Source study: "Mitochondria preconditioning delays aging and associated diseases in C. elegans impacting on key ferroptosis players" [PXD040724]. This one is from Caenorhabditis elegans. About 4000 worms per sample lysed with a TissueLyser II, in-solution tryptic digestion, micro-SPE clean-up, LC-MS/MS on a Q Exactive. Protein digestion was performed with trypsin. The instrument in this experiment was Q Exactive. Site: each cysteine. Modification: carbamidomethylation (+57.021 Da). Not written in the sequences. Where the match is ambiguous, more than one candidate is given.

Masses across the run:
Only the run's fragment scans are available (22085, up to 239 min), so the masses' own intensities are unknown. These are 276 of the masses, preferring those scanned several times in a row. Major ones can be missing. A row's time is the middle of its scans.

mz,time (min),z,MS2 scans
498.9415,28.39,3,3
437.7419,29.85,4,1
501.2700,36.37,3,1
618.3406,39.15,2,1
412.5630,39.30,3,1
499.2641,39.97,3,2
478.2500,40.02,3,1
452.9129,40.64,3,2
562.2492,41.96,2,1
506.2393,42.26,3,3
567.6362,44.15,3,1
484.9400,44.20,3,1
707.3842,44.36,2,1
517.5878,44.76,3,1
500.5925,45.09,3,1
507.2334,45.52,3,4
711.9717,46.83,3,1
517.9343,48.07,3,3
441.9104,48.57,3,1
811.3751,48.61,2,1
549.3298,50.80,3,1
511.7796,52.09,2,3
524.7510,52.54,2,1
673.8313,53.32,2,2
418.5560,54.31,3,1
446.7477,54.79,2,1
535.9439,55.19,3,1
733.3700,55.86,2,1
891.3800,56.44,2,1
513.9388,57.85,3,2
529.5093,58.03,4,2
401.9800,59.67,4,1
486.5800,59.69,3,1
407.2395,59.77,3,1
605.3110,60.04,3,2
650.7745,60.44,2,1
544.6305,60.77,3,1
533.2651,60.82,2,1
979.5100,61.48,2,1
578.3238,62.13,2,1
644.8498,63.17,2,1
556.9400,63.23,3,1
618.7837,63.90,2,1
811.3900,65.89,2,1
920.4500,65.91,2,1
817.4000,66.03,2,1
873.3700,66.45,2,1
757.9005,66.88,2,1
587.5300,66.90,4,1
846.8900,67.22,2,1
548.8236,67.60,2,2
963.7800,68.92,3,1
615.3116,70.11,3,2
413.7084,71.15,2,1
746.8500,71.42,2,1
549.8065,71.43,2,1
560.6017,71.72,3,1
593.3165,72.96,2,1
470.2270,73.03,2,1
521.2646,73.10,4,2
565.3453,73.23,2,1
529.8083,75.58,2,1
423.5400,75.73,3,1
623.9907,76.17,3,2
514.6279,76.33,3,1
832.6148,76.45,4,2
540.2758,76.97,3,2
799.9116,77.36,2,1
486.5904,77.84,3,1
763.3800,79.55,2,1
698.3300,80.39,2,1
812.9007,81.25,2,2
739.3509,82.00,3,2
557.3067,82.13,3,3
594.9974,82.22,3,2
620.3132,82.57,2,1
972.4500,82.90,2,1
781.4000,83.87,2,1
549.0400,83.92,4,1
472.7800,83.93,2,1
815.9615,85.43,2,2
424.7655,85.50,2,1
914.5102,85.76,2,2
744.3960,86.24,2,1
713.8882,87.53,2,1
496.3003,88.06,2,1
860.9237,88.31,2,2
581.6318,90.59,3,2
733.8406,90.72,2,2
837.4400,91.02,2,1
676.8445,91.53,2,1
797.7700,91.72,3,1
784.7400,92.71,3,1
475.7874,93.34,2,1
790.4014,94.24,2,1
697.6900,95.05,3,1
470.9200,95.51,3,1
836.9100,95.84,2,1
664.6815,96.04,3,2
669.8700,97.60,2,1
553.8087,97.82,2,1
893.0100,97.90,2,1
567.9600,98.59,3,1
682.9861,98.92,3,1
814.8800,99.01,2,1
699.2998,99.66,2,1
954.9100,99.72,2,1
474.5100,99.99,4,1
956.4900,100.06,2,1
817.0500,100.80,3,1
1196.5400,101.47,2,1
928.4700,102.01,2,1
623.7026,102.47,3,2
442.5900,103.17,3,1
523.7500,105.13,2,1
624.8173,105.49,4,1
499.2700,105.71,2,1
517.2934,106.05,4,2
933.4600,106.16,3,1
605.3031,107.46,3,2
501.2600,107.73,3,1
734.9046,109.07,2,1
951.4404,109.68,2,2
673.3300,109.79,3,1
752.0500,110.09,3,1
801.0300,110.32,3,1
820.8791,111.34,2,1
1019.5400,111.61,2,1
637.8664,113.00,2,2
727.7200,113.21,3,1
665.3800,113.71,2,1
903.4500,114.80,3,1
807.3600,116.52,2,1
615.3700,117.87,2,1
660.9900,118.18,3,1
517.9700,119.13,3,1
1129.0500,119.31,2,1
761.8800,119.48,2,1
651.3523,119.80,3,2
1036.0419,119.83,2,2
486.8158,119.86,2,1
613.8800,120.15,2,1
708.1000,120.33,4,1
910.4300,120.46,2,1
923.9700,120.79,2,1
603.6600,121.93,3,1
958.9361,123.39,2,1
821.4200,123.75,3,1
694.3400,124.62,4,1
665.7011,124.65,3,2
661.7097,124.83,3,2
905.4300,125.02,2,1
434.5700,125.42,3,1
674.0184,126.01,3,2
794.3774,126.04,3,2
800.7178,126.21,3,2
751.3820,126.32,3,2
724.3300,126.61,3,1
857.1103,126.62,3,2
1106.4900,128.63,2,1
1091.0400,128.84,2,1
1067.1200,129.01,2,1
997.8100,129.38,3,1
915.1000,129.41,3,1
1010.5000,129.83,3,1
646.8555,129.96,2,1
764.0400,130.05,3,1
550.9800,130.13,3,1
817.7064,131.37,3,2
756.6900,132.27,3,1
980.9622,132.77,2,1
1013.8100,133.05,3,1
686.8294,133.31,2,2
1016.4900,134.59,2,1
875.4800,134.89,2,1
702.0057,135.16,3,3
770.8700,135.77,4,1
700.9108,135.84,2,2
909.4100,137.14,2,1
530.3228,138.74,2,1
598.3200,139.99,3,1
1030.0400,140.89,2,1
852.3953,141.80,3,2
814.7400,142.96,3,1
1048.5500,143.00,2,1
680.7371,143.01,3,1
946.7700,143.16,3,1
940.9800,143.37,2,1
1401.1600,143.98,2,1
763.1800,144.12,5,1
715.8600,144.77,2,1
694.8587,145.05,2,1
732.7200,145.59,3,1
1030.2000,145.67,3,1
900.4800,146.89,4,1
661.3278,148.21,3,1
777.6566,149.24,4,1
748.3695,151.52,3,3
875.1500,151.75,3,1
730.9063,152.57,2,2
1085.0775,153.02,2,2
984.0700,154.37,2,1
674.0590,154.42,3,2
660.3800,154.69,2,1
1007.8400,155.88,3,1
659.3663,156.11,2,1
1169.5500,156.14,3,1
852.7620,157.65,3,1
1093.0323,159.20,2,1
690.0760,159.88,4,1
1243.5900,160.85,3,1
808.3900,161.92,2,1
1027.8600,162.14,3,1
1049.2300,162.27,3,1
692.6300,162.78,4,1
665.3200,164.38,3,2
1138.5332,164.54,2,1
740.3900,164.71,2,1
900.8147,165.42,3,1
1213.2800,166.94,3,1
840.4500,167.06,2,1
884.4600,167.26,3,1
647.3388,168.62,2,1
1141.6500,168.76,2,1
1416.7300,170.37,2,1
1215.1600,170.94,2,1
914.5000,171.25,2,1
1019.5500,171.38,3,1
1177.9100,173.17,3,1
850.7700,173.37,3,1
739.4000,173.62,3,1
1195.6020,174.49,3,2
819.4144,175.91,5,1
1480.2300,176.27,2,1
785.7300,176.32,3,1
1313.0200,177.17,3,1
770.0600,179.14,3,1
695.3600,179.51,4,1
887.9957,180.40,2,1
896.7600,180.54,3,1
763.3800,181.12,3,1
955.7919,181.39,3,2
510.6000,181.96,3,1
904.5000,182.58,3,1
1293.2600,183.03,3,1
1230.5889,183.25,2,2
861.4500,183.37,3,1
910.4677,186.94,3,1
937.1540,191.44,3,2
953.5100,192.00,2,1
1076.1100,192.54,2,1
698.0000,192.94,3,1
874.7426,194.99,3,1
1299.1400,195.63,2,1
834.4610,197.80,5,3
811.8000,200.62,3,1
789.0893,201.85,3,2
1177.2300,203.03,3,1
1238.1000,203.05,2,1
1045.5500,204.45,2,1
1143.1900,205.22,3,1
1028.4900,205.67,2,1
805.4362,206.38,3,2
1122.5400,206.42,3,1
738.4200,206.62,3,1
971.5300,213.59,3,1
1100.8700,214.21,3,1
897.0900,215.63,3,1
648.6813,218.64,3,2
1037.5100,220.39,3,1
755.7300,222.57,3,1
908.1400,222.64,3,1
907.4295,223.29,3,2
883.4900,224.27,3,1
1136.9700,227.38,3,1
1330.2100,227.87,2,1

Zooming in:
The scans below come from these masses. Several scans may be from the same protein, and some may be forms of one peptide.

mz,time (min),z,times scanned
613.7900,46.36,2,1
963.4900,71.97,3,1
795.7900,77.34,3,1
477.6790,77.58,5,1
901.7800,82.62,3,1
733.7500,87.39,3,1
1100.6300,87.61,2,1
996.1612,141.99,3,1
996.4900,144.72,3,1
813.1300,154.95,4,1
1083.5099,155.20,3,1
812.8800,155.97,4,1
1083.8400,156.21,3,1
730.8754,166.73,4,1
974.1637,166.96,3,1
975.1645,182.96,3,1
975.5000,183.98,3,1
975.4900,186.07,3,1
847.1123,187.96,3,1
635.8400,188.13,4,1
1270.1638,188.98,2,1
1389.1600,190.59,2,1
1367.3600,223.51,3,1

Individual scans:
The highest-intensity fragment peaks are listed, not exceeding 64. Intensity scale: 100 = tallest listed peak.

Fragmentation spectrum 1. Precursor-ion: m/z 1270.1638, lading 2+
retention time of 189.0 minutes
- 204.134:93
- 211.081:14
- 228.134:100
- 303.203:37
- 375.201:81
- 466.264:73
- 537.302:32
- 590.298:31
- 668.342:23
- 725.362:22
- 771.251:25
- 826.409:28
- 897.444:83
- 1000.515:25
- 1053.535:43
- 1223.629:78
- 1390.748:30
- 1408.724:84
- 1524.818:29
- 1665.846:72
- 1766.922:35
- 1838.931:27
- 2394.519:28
Call: LNFIDVATGSLGQGLGVATGMAYVGK (0.99)
Matched peaks:
* 228.13 = b2
* 204.13 = y2
* 1408.72 = y15
* 897.44 = y9
* 375.20 = b3
* 1223.63 = y13
* 466.26 = y4
* 1665.85 = y18
* 1053.54 = y11
* 303.20 = y3
* 1766.92 = y19
* 537.30 = y5
* 826.41 = y8
* 1000.52 = b10-H2O
* 668.34 = y6
* 725.36 = y7

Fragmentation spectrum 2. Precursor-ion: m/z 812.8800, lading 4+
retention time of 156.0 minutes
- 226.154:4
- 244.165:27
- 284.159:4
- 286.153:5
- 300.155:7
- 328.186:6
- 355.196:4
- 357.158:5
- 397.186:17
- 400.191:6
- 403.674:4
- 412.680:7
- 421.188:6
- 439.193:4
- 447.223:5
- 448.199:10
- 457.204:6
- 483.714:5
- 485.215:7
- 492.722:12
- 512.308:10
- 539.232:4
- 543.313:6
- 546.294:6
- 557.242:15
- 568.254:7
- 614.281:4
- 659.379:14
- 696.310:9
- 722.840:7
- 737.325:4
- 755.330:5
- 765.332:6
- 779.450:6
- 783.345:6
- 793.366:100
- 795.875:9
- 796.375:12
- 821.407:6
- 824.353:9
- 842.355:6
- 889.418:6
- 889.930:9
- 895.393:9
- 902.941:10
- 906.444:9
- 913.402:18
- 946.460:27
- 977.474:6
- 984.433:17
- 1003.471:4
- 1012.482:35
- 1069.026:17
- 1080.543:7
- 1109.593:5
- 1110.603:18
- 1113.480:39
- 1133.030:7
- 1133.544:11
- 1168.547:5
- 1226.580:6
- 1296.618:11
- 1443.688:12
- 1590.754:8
Call: SGHPTSSTSAAEIMSTLFFSEMKYDVAEPK (0.99)
Matched peaks:
* 1113.48 = b12
* 946.46 = y16(2+)
* 244.17 = y2
* 913.40 = b10
* 984.43 = b11
* 557.24 = b12(2+)
* 492.72 = b11(2+)
* 796.38 = y13(2+) M+1
* 1443.69 = y12
* 1296.62 = y11
* 448.20 = b10-H2O(2+)
* 902.94 = y15(2+)
* 895.39 = b10-H2O
* 795.88 = y13(2+)
* 824.35 = b9-H2O
* 1590.75 = y13
* 1080.54 = y9
* 300.16 = int(VAE)
* 1133.03 = y19(2+)
* 412.68 = b9-H2O(2+)
* 1226.58 = b13
* 842.36 = b9
* 821.41 = y7
* 543.31 = y5
* 457.20 = b10(2+)
* 755.33 = b8
* 483.71 = b11-H2O(2+)
* 1168.55 = y20(2+)
* 1003.47 = y17-NH3(2+)
* 737.33 = b8-H2O
* 355.20 = y3-H2O
* 226.15 = y2-H2O

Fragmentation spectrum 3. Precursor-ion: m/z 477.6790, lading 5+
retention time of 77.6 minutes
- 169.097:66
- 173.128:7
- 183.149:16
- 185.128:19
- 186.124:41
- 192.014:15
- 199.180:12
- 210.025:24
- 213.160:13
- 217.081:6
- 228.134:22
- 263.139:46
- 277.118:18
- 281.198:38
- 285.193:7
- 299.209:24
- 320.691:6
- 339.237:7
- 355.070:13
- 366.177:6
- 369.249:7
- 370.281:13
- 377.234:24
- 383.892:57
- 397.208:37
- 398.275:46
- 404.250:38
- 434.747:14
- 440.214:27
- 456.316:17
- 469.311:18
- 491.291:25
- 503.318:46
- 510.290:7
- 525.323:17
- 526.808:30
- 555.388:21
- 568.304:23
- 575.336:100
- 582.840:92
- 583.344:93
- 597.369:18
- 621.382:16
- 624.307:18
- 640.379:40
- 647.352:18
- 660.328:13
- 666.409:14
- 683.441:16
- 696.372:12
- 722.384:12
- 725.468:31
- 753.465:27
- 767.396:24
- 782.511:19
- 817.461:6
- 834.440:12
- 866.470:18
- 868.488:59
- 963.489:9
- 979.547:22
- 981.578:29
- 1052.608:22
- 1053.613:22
Call: GKLVAQKPINDAPAIDLHVGSIK (0.99)
Matched peaks:
* 575.34 = y11(2+)
* 583.34 = b11(2+) M+1
* 582.84 = b11(2+)
* 169.10 = b2-NH3
* 868.49 = y8
* 383.89 = y11(3+)
* 503.32 = y5
* 398.28 = b4
* 186.12 = b2
* 640.38 = y6
* 404.25 = y4
* 281.20 = b3-H2O
* 397.21 = int(PAID)
* 725.47 = b7
* 526.81 = y10(2+)
* 981.58 = y9
* 753.47 = y7
* 440.21 = int(PIND)
* 491.29 = y9(2+)
* 377.23 = y7(2+)
* 299.21 = b3
* 1053.61 = y10 M+1
* 1052.61 = y10
* 228.13 = int(IN)
* 185.13 = int(AI)
* 469.31 = b5
* 597.37 = b6
* 647.35 = int(PAIDLH)
* 525.32 = b10(2+)
* 434.75 = y8(2+)
* 213.16 = int(LV)
* 370.28 = a4
* 510.29 = int(PAIDL)
* 339.24 = int(KPI)
* 320.69 = y6(2+)
* 366.18 = int(DLH)

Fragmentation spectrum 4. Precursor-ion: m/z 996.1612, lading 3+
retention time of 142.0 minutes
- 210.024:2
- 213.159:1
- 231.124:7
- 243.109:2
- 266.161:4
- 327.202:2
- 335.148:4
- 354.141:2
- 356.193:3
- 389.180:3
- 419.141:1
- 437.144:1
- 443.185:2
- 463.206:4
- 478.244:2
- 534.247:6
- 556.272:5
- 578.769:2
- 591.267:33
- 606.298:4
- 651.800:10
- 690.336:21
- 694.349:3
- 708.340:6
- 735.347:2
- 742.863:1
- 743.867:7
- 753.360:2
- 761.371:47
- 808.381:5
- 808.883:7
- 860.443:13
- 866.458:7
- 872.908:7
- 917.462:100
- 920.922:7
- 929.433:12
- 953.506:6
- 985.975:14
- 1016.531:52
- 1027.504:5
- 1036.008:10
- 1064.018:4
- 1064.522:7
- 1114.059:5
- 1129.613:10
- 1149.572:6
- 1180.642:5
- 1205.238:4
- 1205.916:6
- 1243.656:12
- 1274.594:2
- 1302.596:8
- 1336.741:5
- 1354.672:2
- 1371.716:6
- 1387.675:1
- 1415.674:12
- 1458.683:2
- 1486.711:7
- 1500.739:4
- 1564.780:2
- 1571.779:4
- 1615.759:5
Call: KHPDQFIECFIAEQNLVGVAVGAQCR (0.99)
Matched peaks:
* 917.46 = y9
* 1016.53 = y10
* 761.37 = y7
* 591.27 = y5
* 690.34 = y6
* 985.98 = b16(2+)
* 860.44 = y8
* 1243.66 = y12
* 929.43 = b15(2+)
* 1415.67 = b11
* 1129.61 = y11
* 651.80 = b10(2+)
* 1302.60 = b10
* 808.88 = b13(2+) M+1
* 1486.71 = b12
* 743.87 = b12(2+)
* 920.92 = b15-NH3(2+)
* 866.46 = b7
* 1064.52 = b18(2+) M+1
* 534.25 = y4
* 708.34 = b11(2+)
* 1371.72 = y13
* 1615.76 = b13
* 808.38 = b13(2+)
* 463.21 = y3
* 1571.78 = y15
* 1064.02 = b18(2+)
* 606.30 = b5
* 335.15 = y2
* 1500.74 = y14
* 266.16 = b2
* 356.19 = int(QNL)
* 443.19 = int(AEQN)
* 735.35 = b6-H2O
* 243.11 = int(QN)
* 1274.59 = a10
* 1354.67 = y13-NH3
* 753.36 = b6
* 327.20 = int(NLV)
* 478.24 = b4
* 1387.68 = a11
* 213.16 = int(LV)

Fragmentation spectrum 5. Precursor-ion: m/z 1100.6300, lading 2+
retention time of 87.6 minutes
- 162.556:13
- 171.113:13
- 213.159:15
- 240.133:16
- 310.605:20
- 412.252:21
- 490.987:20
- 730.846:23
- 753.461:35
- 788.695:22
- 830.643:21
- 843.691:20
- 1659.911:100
Call: LVAQKPINDAPAIDLHVGSIK at M+1 (0.60)
Matched peaks:
* 1659.91 = y16
* 753.46 = y7
* 412.25 = b4
* 240.13 = int(APA)
* 213.16 = b2
* 171.11 = int(VA)

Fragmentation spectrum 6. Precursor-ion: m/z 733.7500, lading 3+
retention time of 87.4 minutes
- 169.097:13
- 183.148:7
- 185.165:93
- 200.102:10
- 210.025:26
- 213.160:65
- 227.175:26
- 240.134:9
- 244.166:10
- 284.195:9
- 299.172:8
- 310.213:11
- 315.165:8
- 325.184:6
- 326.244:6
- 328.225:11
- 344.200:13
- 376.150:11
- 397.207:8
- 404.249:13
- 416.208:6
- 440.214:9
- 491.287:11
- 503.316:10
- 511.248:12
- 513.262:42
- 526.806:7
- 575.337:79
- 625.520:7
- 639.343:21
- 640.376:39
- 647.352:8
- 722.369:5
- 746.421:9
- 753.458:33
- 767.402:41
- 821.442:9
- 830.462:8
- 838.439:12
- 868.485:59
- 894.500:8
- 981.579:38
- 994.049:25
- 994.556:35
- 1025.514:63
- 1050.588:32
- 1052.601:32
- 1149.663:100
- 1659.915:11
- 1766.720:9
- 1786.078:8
Against scan 3, this peptide measures about 185.13 Da lighter. Shared peaks include that scan's y6, y7, y8, y9, y9(2+), y10, y10(2+) and y11(2+).
Call: LVAQKPINDAPAIDLHVGSIK (0.90)
Matched peaks:
* 1149.66 = y11
* 185.17 = a2
* 575.34 = y11(2+)
* 213.16 = b2
* 868.49 = y8
* 640.38 = y6
* 981.58 = y9
* 994.56 = y19(2+) M+1
* 753.46 = y7
* 1052.60 = y10
* 1050.59 = b10
* 994.05 = y19(2+)
* 169.10 = int(AP)
* 404.25 = y4
* 511.25 = int(PINDA)
* 1659.92 = y16
* 491.29 = y9(2+)
* 503.32 = y5
* 200.10 = int(AQ)
* 240.13 = int(APA)
* 284.20 = b3
* 821.44 = y16-H2O(2+)
* 440.21 = int(PIND)
* 894.50 = y17(2+)
* 647.35 = int(PAIDLH)
* 830.46 = y16(2+)
* 397.21 = int(PAID)
* 299.17 = int(VAQ)
* 526.81 = y10(2+)
* 325.18 = int(PIN)

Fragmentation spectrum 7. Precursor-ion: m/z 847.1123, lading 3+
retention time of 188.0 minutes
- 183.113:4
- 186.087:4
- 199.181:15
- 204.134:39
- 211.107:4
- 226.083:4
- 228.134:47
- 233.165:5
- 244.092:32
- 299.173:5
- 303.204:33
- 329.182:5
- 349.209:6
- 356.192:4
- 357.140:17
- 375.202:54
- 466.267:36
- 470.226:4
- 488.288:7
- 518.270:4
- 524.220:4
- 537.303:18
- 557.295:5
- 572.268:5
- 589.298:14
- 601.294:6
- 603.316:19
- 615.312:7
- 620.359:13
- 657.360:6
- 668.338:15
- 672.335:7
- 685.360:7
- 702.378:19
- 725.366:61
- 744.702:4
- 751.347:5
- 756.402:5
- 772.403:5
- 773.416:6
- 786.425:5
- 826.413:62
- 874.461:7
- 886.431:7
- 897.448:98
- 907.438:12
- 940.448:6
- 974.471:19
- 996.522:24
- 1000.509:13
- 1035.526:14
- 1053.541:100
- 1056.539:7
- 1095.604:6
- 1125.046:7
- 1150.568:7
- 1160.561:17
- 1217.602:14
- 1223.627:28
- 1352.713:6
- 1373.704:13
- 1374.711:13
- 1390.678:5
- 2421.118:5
Same neutral mass as scan 1, at another charge. The peaks in common include that scan's y4, y5, y6, y7, y8, y9, y11 and y13.
Call: LNFIDVATGSLGQGLGVATGMAYVGK (0.99)
Matched peaks:
* 1053.54 = y11
* 897.45 = y9
* 826.41 = y8
* 725.37 = y7
* 375.20 = b3
* 228.13 = b2
* 204.13 = y2
* 466.27 = y4
* 303.20 = y3
* 1223.63 = y13
* 996.52 = y10
* 702.38 = b6
* 603.32 = b5
* 537.30 = y5
* 668.34 = y6
* 1035.53 = y11-H2O
* 1000.51 = b10-H2O
* 1374.71 = b14 M+1
* 1373.70 = b14
* 488.29 = b4
* 874.46 = b8
* 685.36 = b6-NH3
* 773.42 = b7
* 299.17 = int(LGQ)
* 329.18 = int(VATG)
* 756.40 = b7-NH3
* 518.27 = y11-H2O(2+)
* 186.09 = int(GQ)
* 211.11 = b2-NH3
* 356.19 = int(LGQG)

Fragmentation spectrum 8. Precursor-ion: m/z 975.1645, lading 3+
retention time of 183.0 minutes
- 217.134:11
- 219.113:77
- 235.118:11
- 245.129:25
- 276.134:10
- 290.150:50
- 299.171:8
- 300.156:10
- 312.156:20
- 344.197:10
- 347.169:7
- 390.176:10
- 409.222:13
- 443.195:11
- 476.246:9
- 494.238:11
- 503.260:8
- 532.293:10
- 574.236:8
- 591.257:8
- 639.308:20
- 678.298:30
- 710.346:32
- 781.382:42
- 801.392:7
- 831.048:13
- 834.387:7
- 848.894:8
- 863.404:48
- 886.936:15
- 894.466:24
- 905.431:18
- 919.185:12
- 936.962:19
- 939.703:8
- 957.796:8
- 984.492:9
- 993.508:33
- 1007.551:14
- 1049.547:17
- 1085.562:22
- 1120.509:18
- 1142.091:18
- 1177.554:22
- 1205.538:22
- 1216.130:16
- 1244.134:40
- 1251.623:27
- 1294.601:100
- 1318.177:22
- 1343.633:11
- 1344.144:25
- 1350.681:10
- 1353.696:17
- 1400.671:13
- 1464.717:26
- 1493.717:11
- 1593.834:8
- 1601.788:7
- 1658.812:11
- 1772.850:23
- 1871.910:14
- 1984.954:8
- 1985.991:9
Call: FAAFGFNAIIVNGHNVDELLAAYETAR (0.99)
Matched peaks:
* 219.11 = b2
* 290.15 = b3
* 781.38 = y7
* 1244.13 = y23(2+)
* 710.35 = y6
* 1251.62 = y11
* 1464.72 = y13
* 894.47 = y8
* 1772.85 = y16
* 639.31 = y5
* 1142.09 = y21(2+)
* 1049.55 = y19(2+)
* 886.94 = y16(2+)
* 1007.55 = y9
* 1871.91 = y17
* 494.24 = b5
* 1658.81 = y15
* 276.13 = int(AFG)
* 390.18 = int(GFNA)
* 1350.68 = y12
* 984.49 = y18-NH3(2+)
* 476.25 = y4
* 299.17 = int(NAI)
* 347.17 = int(AAFG)
* 1601.79 = y14
* 801.39 = y14(2+)

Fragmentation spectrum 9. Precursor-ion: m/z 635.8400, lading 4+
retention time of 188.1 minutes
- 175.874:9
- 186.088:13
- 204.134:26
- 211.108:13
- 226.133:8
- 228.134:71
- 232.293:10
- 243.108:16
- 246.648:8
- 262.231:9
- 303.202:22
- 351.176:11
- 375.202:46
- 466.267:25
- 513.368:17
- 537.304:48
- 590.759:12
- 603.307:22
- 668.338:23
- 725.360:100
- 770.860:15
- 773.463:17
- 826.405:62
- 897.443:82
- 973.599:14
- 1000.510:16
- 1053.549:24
Call: LNFIDVATGSLGQGLGVATGMAYVGK at M+1 (0.90)
Matched peaks:
* 725.36 = y7
* 897.44 = y9
* 228.13 = b2
* 826.41 = y8
* 537.30 = y5
* 375.20 = b3
* 204.13 = y2
* 466.27 = y4
* 1053.55 = y11
* 668.34 = y6
* 603.31 = b5
* 303.20 = y3
* 1000.51 = b10-H2O
* 243.11 = int(GQG)
* 211.11 = b2-NH3
* 186.09 = int(GQ)

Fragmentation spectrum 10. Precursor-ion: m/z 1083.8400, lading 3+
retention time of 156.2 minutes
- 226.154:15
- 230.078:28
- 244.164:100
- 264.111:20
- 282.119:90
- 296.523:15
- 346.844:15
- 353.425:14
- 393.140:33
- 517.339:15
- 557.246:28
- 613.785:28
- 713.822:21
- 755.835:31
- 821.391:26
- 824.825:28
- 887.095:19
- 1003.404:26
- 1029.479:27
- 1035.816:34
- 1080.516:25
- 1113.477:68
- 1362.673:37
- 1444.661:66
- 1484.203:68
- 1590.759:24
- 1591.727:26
Call: SGHPTSSTSAAEIMSTLFFSEMKYDVAEPK at M+1 (0.60)
Matched peaks:
* 244.16 = y2
* 282.12 = b3
* 1113.48 = b12
* 1484.20 = y27(2+)
* 613.79 = b13(2+)
* 557.25 = b12(2+)
* 821.39 = y7
* 1590.76 = y13
* 713.82 = b15-H2O(2+)
* 264.11 = b3-H2O
* 226.15 = y2-H2O

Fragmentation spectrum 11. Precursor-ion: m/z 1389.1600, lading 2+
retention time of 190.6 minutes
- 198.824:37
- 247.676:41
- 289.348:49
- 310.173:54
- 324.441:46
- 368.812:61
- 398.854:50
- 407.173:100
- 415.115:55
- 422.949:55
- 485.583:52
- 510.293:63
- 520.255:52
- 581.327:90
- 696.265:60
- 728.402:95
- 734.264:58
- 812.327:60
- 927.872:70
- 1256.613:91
Call: VFCLLGDGESAEGSVWEAAAFASIYK (0.90)
Matched peaks:
* 407.17 = b3
* 728.40 = y6
* 1256.61 = y11
* 581.33 = y5
* 510.29 = y4
* 310.17 = y2
* 520.26 = b4

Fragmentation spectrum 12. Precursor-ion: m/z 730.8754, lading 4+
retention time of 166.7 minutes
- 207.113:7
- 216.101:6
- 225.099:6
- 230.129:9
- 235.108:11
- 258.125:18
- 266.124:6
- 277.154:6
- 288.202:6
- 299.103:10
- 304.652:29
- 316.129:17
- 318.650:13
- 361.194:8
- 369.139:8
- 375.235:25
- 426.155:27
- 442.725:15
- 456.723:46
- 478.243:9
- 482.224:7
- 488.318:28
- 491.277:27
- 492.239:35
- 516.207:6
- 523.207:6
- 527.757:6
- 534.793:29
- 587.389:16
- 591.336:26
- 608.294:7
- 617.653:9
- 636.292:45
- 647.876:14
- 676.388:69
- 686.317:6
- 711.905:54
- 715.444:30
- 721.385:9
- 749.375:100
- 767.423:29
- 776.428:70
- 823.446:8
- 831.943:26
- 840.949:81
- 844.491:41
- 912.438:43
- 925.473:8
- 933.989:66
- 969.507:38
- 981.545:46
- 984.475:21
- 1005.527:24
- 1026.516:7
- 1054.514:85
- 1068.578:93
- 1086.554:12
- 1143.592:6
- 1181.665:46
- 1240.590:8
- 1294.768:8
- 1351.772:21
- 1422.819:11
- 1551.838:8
Call: GHACPILYAAWEEAGLLSHEQVLSLR (0.99)
Matched peaks:
* 749.38 = b7
* 1068.58 = y9
* 1054.51 = b10
* 840.95 = y15(2+)
* 776.43 = y14(2+)
* 676.39 = y12(2+)
* 933.99 = y16(2+)
* 711.91 = y13(2+)
* 456.72 = b8(2+)
* 1181.67 = y10
* 981.55 = y8
* 636.29 = b6
* 912.44 = b8
* 844.49 = y7
* 969.51 = y17(2+)
* 492.24 = b9(2+)
* 715.44 = y6
* 767.42 = y14-H2O(2+)
* 534.79 = y9(2+)
* 488.32 = y4
* 491.28 = y8(2+)
* 426.16 = b4
* 591.34 = y10(2+)
* 831.94 = y15-H2O(2+)
* 375.24 = y3
* 1351.77 = y12
* 258.13 = int(AW)
* 316.13 = int(WE)
* 587.39 = y5
* 647.88 = y11(2+)
* 318.65 = b6(2+)
* 1086.55 = y19(2+)
* 235.11 = int(YA)
* 721.39 = a7
* 230.13 = int(AW-CO)
* 1240.59 = b11
* 925.47 = y16-NH3(2+)
* 1551.84 = y14
* 608.29 = a6
* 207.11 = int(YA-CO)
* 1026.52 = a10
* 527.76 = b10(2+)
* 516.21 = int(AWEE)
* 266.12 = b3
* 225.10 = int(SH)
* 523.21 = b5
* 277.15 = int(LY)
* 288.20 = y2

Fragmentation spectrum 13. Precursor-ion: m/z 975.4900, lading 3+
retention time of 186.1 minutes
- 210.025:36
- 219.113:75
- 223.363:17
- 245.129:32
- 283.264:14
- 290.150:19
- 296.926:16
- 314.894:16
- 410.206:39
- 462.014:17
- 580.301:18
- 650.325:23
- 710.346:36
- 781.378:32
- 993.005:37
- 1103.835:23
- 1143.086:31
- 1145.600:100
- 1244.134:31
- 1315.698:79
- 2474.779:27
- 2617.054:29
Call: FAAFGFNAIIVNGHNVDELLAAYETAR at M+1 (0.85); or FAAFGFN[Deamidated]AIIVNGHNVDELLAAYETAR (0.05)
Matched peaks under the best match:
* 219.11 = b2
* 993.01 = y18(2+)
* 710.35 = y6
* 781.38 = y7
* 1143.09 = b22(2+)
* 1244.13 = y23(2+)
* 290.15 = b3

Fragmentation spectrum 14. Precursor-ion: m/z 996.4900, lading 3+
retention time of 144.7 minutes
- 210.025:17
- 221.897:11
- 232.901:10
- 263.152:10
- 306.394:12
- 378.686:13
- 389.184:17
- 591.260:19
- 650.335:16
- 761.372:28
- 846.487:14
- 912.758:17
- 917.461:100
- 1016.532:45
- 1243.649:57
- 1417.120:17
Call: KHPDQFIECFIAEQNLVGVAVGAQCR at M+1 (0.40); or KHPDQFIECFIAEQN[Deamidated]LVGVAVGAQCR (0.05); or KHPDQ[Deamidated]FIECFIAEQNLVGVAVGAQCR (0.05); or KHPDQFIECFIAEQ[Deamidated]NLVGVAVGAQCR (0.05)
Matched peaks under the best match:
* 917.46 = y9
* 1243.65 = y12
* 1016.53 = y10
* 761.37 = y7
* 591.26 = y5

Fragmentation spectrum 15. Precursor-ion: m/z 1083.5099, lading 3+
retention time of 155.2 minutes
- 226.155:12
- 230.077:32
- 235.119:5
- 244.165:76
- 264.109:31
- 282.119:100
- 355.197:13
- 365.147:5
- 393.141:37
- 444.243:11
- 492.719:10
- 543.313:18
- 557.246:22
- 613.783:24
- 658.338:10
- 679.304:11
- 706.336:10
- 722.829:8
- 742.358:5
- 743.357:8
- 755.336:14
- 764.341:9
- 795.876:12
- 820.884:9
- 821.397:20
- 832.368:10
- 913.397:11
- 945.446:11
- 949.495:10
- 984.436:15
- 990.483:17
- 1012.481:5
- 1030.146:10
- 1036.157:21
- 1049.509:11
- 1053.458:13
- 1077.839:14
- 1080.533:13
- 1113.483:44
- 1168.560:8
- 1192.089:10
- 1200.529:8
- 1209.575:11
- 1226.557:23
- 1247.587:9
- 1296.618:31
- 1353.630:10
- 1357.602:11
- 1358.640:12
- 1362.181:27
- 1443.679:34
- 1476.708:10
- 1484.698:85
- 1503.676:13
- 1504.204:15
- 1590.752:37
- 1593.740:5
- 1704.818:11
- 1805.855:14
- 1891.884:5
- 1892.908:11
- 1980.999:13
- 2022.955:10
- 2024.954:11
Same neutral mass as scan 2, at another charge. The peaks in common include scan 2's y5, y7, y9, y11, y12, y13, y13(2+) and y20(2+).
Call: SGHPTSSTSAAEIMSTLFFSEMKYDVAEPK (0.99)
Matched peaks:
* 282.12 = b3
* 244.17 = y2
* 1113.48 = b12
* 1590.75 = y13
* 1443.68 = y12
* 264.11 = b3-H2O
* 1296.62 = y11
* 613.78 = b13(2+)
* 1226.56 = b13
* 557.25 = b12(2+)
* 821.40 = y7
* 543.31 = y5
* 984.44 = b11
* 755.34 = b8
* 1805.86 = b18
* 1077.84 = precursor-NH3(3+)
* 355.20 = y3-H2O
* 1080.53 = y9
* 226.16 = y2-H2O
* 795.88 = y13(2+)
* 913.40 = b10
* 1357.60 = b14
* 1209.58 = y10
* 679.30 = b14(2+)
* 444.24 = y4
* 949.50 = y8
* 2022.96 = y17
* 492.72 = b11(2+)
* 658.34 = y6
* 1247.59 = y22(2+)
* 764.34 = b16-H2O(2+)
* 820.88 = b17-H2O(2+)
* 1168.56 = y20(2+)
* 722.83 = b15(2+)
* 1891.88 = y16
* 235.12 = int(HP)

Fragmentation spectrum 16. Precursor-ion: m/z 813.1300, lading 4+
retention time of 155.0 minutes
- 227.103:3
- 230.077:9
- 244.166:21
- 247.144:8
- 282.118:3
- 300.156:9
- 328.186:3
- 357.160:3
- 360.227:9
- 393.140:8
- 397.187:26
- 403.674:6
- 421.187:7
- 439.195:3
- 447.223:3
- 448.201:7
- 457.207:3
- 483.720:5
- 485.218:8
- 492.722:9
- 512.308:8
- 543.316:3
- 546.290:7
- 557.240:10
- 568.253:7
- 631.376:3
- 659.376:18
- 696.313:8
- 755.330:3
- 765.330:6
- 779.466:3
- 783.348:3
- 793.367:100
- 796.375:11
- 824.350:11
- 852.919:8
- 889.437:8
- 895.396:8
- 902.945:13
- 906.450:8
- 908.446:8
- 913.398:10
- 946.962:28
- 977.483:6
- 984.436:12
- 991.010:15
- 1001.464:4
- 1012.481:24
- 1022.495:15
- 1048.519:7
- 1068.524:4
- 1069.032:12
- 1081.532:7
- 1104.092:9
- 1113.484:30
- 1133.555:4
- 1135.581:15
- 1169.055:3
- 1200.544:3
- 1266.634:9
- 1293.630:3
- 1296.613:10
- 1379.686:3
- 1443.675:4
Call: SGHPTSSTSAAEIMSTLFFSEMKYDVAEPK at M+1 (0.90)
Matched peaks:
* 1113.48 = b12
* 244.17 = y2
* 902.95 = y15(2+)
* 1069.03 = y18(2+) M+1
* 984.44 = b11
* 824.35 = b9-H2O
* 1296.61 = y11
* 913.40 = b10
* 557.24 = b12(2+)
* 492.72 = b11(2+)
* 300.16 = int(VAE)
* 895.40 = b10-H2O
* 448.20 = b10-H2O(2+)
* 483.72 = b11-H2O(2+)
* 1443.68 = y12
* 1068.52 = y18(2+)
* 282.12 = b3
* 457.21 = b10(2+)
* 755.33 = b8
* 543.32 = y5

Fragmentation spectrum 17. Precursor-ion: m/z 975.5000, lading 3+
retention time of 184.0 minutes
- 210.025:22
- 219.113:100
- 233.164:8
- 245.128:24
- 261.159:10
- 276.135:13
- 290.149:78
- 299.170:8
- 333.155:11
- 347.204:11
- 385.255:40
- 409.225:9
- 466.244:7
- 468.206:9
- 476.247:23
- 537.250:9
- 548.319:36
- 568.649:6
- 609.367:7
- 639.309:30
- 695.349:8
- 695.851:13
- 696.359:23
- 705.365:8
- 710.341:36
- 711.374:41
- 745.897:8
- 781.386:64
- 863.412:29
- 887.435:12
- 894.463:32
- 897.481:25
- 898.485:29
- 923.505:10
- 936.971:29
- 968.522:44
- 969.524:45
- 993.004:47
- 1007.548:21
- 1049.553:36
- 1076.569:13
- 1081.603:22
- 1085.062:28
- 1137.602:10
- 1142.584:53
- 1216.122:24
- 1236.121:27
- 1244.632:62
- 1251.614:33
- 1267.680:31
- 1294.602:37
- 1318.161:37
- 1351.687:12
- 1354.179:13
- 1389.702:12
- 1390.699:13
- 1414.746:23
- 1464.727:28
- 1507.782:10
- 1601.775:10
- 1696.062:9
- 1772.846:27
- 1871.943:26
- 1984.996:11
Relative to scan 8, this peptide measures about 1.01 Da heavier. Shared peaks include scan 8's y8, y9, y11, y13, y14, y16, y17 and y19(2+). Moved by the same mass, divided by the ion's charge: that scan's y21(2+) to 1142.58, y23(2+) to 1244.63.
Call: FAAFGFN[Deamidated]AIIVNGHNVDELLAAYETAR (0.99)
Matched peaks:
* 219.11 = b2
* 290.15 = b3
* 781.39 = y7
* 1244.63 = y23(2+)
* 1142.58 = y21(2+)
* 993.00 = y18(2+)
* 1318.16 = y24(2+)
* 1049.55 = y19(2+)
* 710.34 = y6
* 1251.61 = y11
* 894.46 = y8
* 639.31 = y5
* 1085.06 = y20(2+)
* 1464.73 = y13
* 1236.12 = y23-NH3(2+)
* 1772.85 = y16
* 1871.94 = y17
* 1216.12 = y22(2+)
* 476.25 = y4
* 1007.55 = y9
* 1076.57 = y20-NH3(2+)
* 276.14 = int(AFG)
* 1985.00 = y18
* 347.20 = y3
* 1601.78 = y14

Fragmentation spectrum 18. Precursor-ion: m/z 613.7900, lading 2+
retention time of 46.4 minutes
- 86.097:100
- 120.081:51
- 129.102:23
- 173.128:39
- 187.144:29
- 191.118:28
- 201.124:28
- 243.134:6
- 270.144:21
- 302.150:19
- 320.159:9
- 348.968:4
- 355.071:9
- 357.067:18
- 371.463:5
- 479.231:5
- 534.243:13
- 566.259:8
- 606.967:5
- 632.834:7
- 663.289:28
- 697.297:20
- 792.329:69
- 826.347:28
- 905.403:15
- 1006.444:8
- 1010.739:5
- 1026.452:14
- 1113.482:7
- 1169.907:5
Call: ISSIEMTCASK (0.99)
Matched peaks:
* 86.10 = Imm-L/I
* 173.13 = a2
* 201.12 = b2
* 826.35 = y7
* 129.10 = y1-H2O
* 270.14 = b3-H2O
* 697.30 = y6
* 1026.45 = y9
* 566.26 = y5
* 1113.48 = y10
* 243.13 = int(IE)

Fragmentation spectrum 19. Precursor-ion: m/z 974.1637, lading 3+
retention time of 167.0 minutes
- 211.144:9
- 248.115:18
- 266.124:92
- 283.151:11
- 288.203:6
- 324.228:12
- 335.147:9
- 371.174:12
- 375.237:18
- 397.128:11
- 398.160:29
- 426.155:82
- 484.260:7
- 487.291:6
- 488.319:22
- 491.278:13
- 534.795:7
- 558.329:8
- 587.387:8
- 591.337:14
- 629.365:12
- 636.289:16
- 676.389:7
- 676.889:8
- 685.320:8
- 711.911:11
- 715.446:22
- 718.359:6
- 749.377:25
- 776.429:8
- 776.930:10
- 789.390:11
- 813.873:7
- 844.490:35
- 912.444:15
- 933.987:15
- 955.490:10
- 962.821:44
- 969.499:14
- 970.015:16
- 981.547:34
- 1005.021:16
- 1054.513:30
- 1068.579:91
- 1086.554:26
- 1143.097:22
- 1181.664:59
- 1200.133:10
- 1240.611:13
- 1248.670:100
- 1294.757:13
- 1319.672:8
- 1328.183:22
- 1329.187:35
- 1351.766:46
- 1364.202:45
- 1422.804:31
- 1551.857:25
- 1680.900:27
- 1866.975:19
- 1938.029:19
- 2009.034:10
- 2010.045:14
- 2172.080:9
Same neutral mass as scan 12, in a different charge state and at about the same time. The peaks in common include that scan's y12, y12(2+), y13(2+), y14, y14(2+), y16(2+), y17(2+) and y19(2+).
Call: GHACPILYAAWEEAGLLSHEQVLSLR (0.99)
Matched peaks:
* 266.12 = b3
* 1068.58 = y9
* 426.16 = b4
* 1181.66 = y10
* 1351.77 = y12
* 844.49 = y7
* 981.55 = y8
* 1422.80 = y13
* 1054.51 = b10
* 398.16 = a4
* 1680.90 = y15
* 1086.55 = y19(2+)
* 749.38 = b7
* 1551.86 = y14
* 1328.18 = y23(2+)
* 715.45 = y6
* 488.32 = y4
* 1143.10 = y20(2+)
* 1866.98 = y16
* 1938.03 = y17
* 375.24 = y3
* 248.12 = b3-H2O
* 636.29 = b6
* 1005.02 = y18(2+)
* 933.99 = y16(2+)
* 912.44 = b8
* 2010.05 = y18 M+1
* 969.50 = y17(2+)
* 591.34 = y10(2+)
* 491.28 = y8(2+)
* 1294.76 = y11
* 371.17 = int(CPI)
* 324.23 = int(PIL)
* 629.37 = int(PILYAA)
* 711.91 = y13(2+)
* 2009.03 = y18
* 776.93 = y14(2+) M+1
* 211.14 = int(PI)
* 2172.08 = y19
* 587.39 = y5
* 676.89 = y12(2+) M+1
* 1319.67 = y23-NH3(2+)
* 685.32 = b12(2+)
* 776.43 = y14(2+)
* 558.33 = int(PILYA)
* 534.80 = y9(2+)
* 813.87 = b15(2+)
* 484.26 = int(CPIL)
* 676.39 = y12(2+)
* 288.20 = y2
* 487.29 = int(PILY)

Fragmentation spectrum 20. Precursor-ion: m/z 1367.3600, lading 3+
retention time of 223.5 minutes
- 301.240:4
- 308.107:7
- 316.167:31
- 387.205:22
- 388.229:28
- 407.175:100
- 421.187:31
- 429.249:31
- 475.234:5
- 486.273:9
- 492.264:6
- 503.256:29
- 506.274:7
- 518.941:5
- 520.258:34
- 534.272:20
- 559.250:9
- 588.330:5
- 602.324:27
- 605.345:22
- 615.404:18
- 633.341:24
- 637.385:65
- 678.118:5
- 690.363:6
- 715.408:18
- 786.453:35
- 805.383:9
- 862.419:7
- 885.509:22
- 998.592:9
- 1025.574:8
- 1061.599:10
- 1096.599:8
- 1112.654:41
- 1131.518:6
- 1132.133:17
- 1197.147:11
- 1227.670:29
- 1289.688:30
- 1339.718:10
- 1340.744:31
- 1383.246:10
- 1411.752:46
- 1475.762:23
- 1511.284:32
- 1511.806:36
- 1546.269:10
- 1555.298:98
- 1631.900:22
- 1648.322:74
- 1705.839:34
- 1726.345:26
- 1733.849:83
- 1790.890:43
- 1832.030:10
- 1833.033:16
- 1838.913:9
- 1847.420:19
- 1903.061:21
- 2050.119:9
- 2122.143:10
Call: VFCLLGDGESAEGSVWEAAAFASIYKLDNLVAIVDVNR at M+1 (0.99)
Matched peaks:
* 407.18 = b3
* 1733.85 = y33(2+)
* 1648.32 = b31-H2O(2+)
* 1112.65 = y10
* 786.45 = y7
* 520.26 = b4
* 1511.28 = y28(2+)
* 421.19 = int(FCL)
* 1340.74 = y12
* 1289.69 = y23(2+)
* 503.26 = y4
* 1227.67 = y11
* 388.23 = y3
* 602.32 = y5
* 633.34 = b5
* 1475.76 = y27(2+)
* 605.35 = y11-H2O(2+)
* 387.21 = int(CLL)
* 1631.90 = y14
* 885.51 = y8
* 1903.06 = y17
* 534.27 = int(FCLL)
* 1847.42 = b35-H2O(2+)
* 715.41 = y6
* 1132.13 = y21(2+)
* 1833.03 = y16 M+1
* 1546.27 = y29-NH3(2+)
* 1832.03 = y16
* 998.59 = y9
* 2050.12 = y18
* 805.38 = b7
* 1025.57 = y18(2+)
* 1096.60 = y20(2+)
* 862.42 = b8
* 308.11 = int(FC)
* 492.26 = a4
* 1131.52 = b11-H2O
* 690.36 = b6

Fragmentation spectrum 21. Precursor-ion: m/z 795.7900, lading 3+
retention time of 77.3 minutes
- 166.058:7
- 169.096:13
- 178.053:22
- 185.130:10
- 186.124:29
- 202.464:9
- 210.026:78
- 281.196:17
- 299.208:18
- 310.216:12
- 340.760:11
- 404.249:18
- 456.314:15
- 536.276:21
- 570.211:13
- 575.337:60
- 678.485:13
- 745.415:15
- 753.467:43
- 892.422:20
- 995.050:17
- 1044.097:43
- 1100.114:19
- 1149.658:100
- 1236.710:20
Call: GKLVAQKPIN[Deamidated]DAPAIDLHVGSIK (0.30); or GKLVAQKPINDAPAIDLHVGSIK at M+1 (0.20); or GKLVAQ[Deamidated]KPINDAPAIDLHVGSIK (0.10)
Matched peaks under the best match:
* 1149.66 = y11
* 575.34 = y11(2+)
* 753.47 = y7
* 1044.10 = y20(2+)
* 186.12 = b2
* 1236.71 = b12
* 404.25 = y4
* 299.21 = b3
* 281.20 = b3-H2O
* 169.10 = b2-NH3
* 185.13 = int(AI)

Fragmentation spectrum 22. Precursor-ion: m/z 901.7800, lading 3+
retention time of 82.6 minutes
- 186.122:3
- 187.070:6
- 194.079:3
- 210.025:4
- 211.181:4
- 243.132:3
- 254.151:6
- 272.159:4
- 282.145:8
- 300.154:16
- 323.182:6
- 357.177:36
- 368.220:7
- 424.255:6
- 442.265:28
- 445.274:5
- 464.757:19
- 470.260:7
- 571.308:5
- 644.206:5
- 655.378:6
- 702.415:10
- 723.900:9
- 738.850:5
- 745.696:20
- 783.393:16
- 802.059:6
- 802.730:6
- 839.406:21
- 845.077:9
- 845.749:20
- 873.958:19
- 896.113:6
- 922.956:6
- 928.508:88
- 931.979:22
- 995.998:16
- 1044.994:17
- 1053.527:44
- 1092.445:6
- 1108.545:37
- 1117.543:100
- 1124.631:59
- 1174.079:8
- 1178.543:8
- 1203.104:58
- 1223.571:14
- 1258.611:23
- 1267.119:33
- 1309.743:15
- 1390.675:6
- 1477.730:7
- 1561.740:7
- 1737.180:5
Call: GIEGIENEDNWHGKPVPEGTVNAIK (0.99)
Matched peaks:
* 1117.54 = y20(2+)
* 928.51 = y9
* 1124.63 = y11
* 1108.55 = y20-H2O(2+)
* 357.18 = b4
* 1267.12 = y23(2+)
* 442.27 = a5
* 1258.61 = y23-NH3(2+)
* 464.76 = y9(2+)
* 873.96 = y16(2+)
* 996.00 = y18(2+)
* 300.15 = b3
* 1309.74 = y13
* 702.42 = y7
* 845.08 = y23(3+)
* 723.90 = y14(2+)
* 282.15 = b3-H2O
* 1174.08 = y21(2+)
* 1178.54 = b22-NH3(2+)
* 470.26 = b5
* 655.38 = y13(2+)
* 187.07 = int(EG)
* 896.11 = precursor-NH3(3+)
* 323.18 = int(HGK)
* 922.96 = y17-NH3(2+)
* 445.27 = y4
* 272.16 = a3
* 243.13 = int(IE)
* 186.12 = int(GK)

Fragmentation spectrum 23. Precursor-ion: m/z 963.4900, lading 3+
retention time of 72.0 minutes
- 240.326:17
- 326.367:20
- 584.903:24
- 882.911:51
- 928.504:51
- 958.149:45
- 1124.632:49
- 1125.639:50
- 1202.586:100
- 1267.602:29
Call: GKGIEGIENEDNWHGKPVPEGTVNAIK (0.60)
Matched peaks:
* 1202.59 = y22(2+)
* 928.50 = y9
* 882.91 = b16(2+)
* 1125.64 = y11 M+1
* 1124.63 = y11

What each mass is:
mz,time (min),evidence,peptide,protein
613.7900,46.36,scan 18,ISSIEMTCASK,tkt-1
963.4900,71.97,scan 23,GKGIEGIENEDNWHGKPVPEGTVNAIK (uncertain),"tkt-1, if the peptide is right"
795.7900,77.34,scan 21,GKLVAQKPIN[Deamidated]DAPAIDLHVGSIK (only a guess),"tkt-1, if the peptide is right"
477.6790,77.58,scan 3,GKLVAQKPINDAPAIDLHVGSIK,tkt-1
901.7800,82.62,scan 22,GIEGIENEDNWHGKPVPEGTVNAIK,tkt-1
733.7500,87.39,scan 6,LVAQKPINDAPAIDLHVGSIK,tkt-1
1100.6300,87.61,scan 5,LVAQKPINDAPAIDLHVGSIK at M+1 (uncertain),"tkt-1, if the peptide is right"
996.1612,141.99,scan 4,KHPDQFIECFIAEQNLVGVAVGAQCR,tkt-1
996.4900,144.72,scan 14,KHPDQFIECFIAEQNLVGVAVGAQCR at M+1 (only a guess),"tkt-1, if the peptide is right"
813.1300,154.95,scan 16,SGHPTSSTSAAEIMSTLFFSEMKYDVAEPK at M+1,tkt-1
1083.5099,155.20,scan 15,SGHPTSSTSAAEIMSTLFFSEMKYDVAEPK,tkt-1
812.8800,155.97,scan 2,SGHPTSSTSAAEIMSTLFFSEMKYDVAEPK,tkt-1
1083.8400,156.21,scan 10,SGHPTSSTSAAEIMSTLFFSEMKYDVAEPK at M+1 (uncertain),"tkt-1, if the peptide is right"
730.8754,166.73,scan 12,GHACPILYAAWEEAGLLSHEQVLSLR,tkt-1
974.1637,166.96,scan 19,GHACPILYAAWEEAGLLSHEQVLSLR,tkt-1
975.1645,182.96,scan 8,FAAFGFNAIIVNGHNVDELLAAYETAR,tkt-1
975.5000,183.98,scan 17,FAAFGFN[Deamidated]AIIVNGHNVDELLAAYETAR,tkt-1
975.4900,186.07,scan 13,FAAFGFNAIIVNGHNVDELLAAYETAR at M+1,tkt-1
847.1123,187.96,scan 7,LNFIDVATGSLGQGLGVATGMAYVGK,tkt-1
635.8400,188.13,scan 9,LNFIDVATGSLGQGLGVATGMAYVGK at M+1,tkt-1
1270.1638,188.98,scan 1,LNFIDVATGSLGQGLGVATGMAYVGK,tkt-1
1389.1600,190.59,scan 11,VFCLLGDGESAEGSVWEAAAFASIYK,tkt-1
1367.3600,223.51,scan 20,VFCLLGDGESAEGSVWEAAAFASIYKLDNLVAIVDVNR at M+1,tkt-1

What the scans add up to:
- Scans 1, 2, 3, 4, 6, 7, 8, 9, 11, 12, 13, 15, 16, 17, 18, 19, 20 and 22: 11 peptides of transketolase (tkt-1, O17759). These scans cover residues 20-60, 72-97, 111-136, 145-182, 202-228, 246-270, 279-301 and 352-377 of its 618 residues. Scans 5, 10, 14, 21 and 23 may belong here too.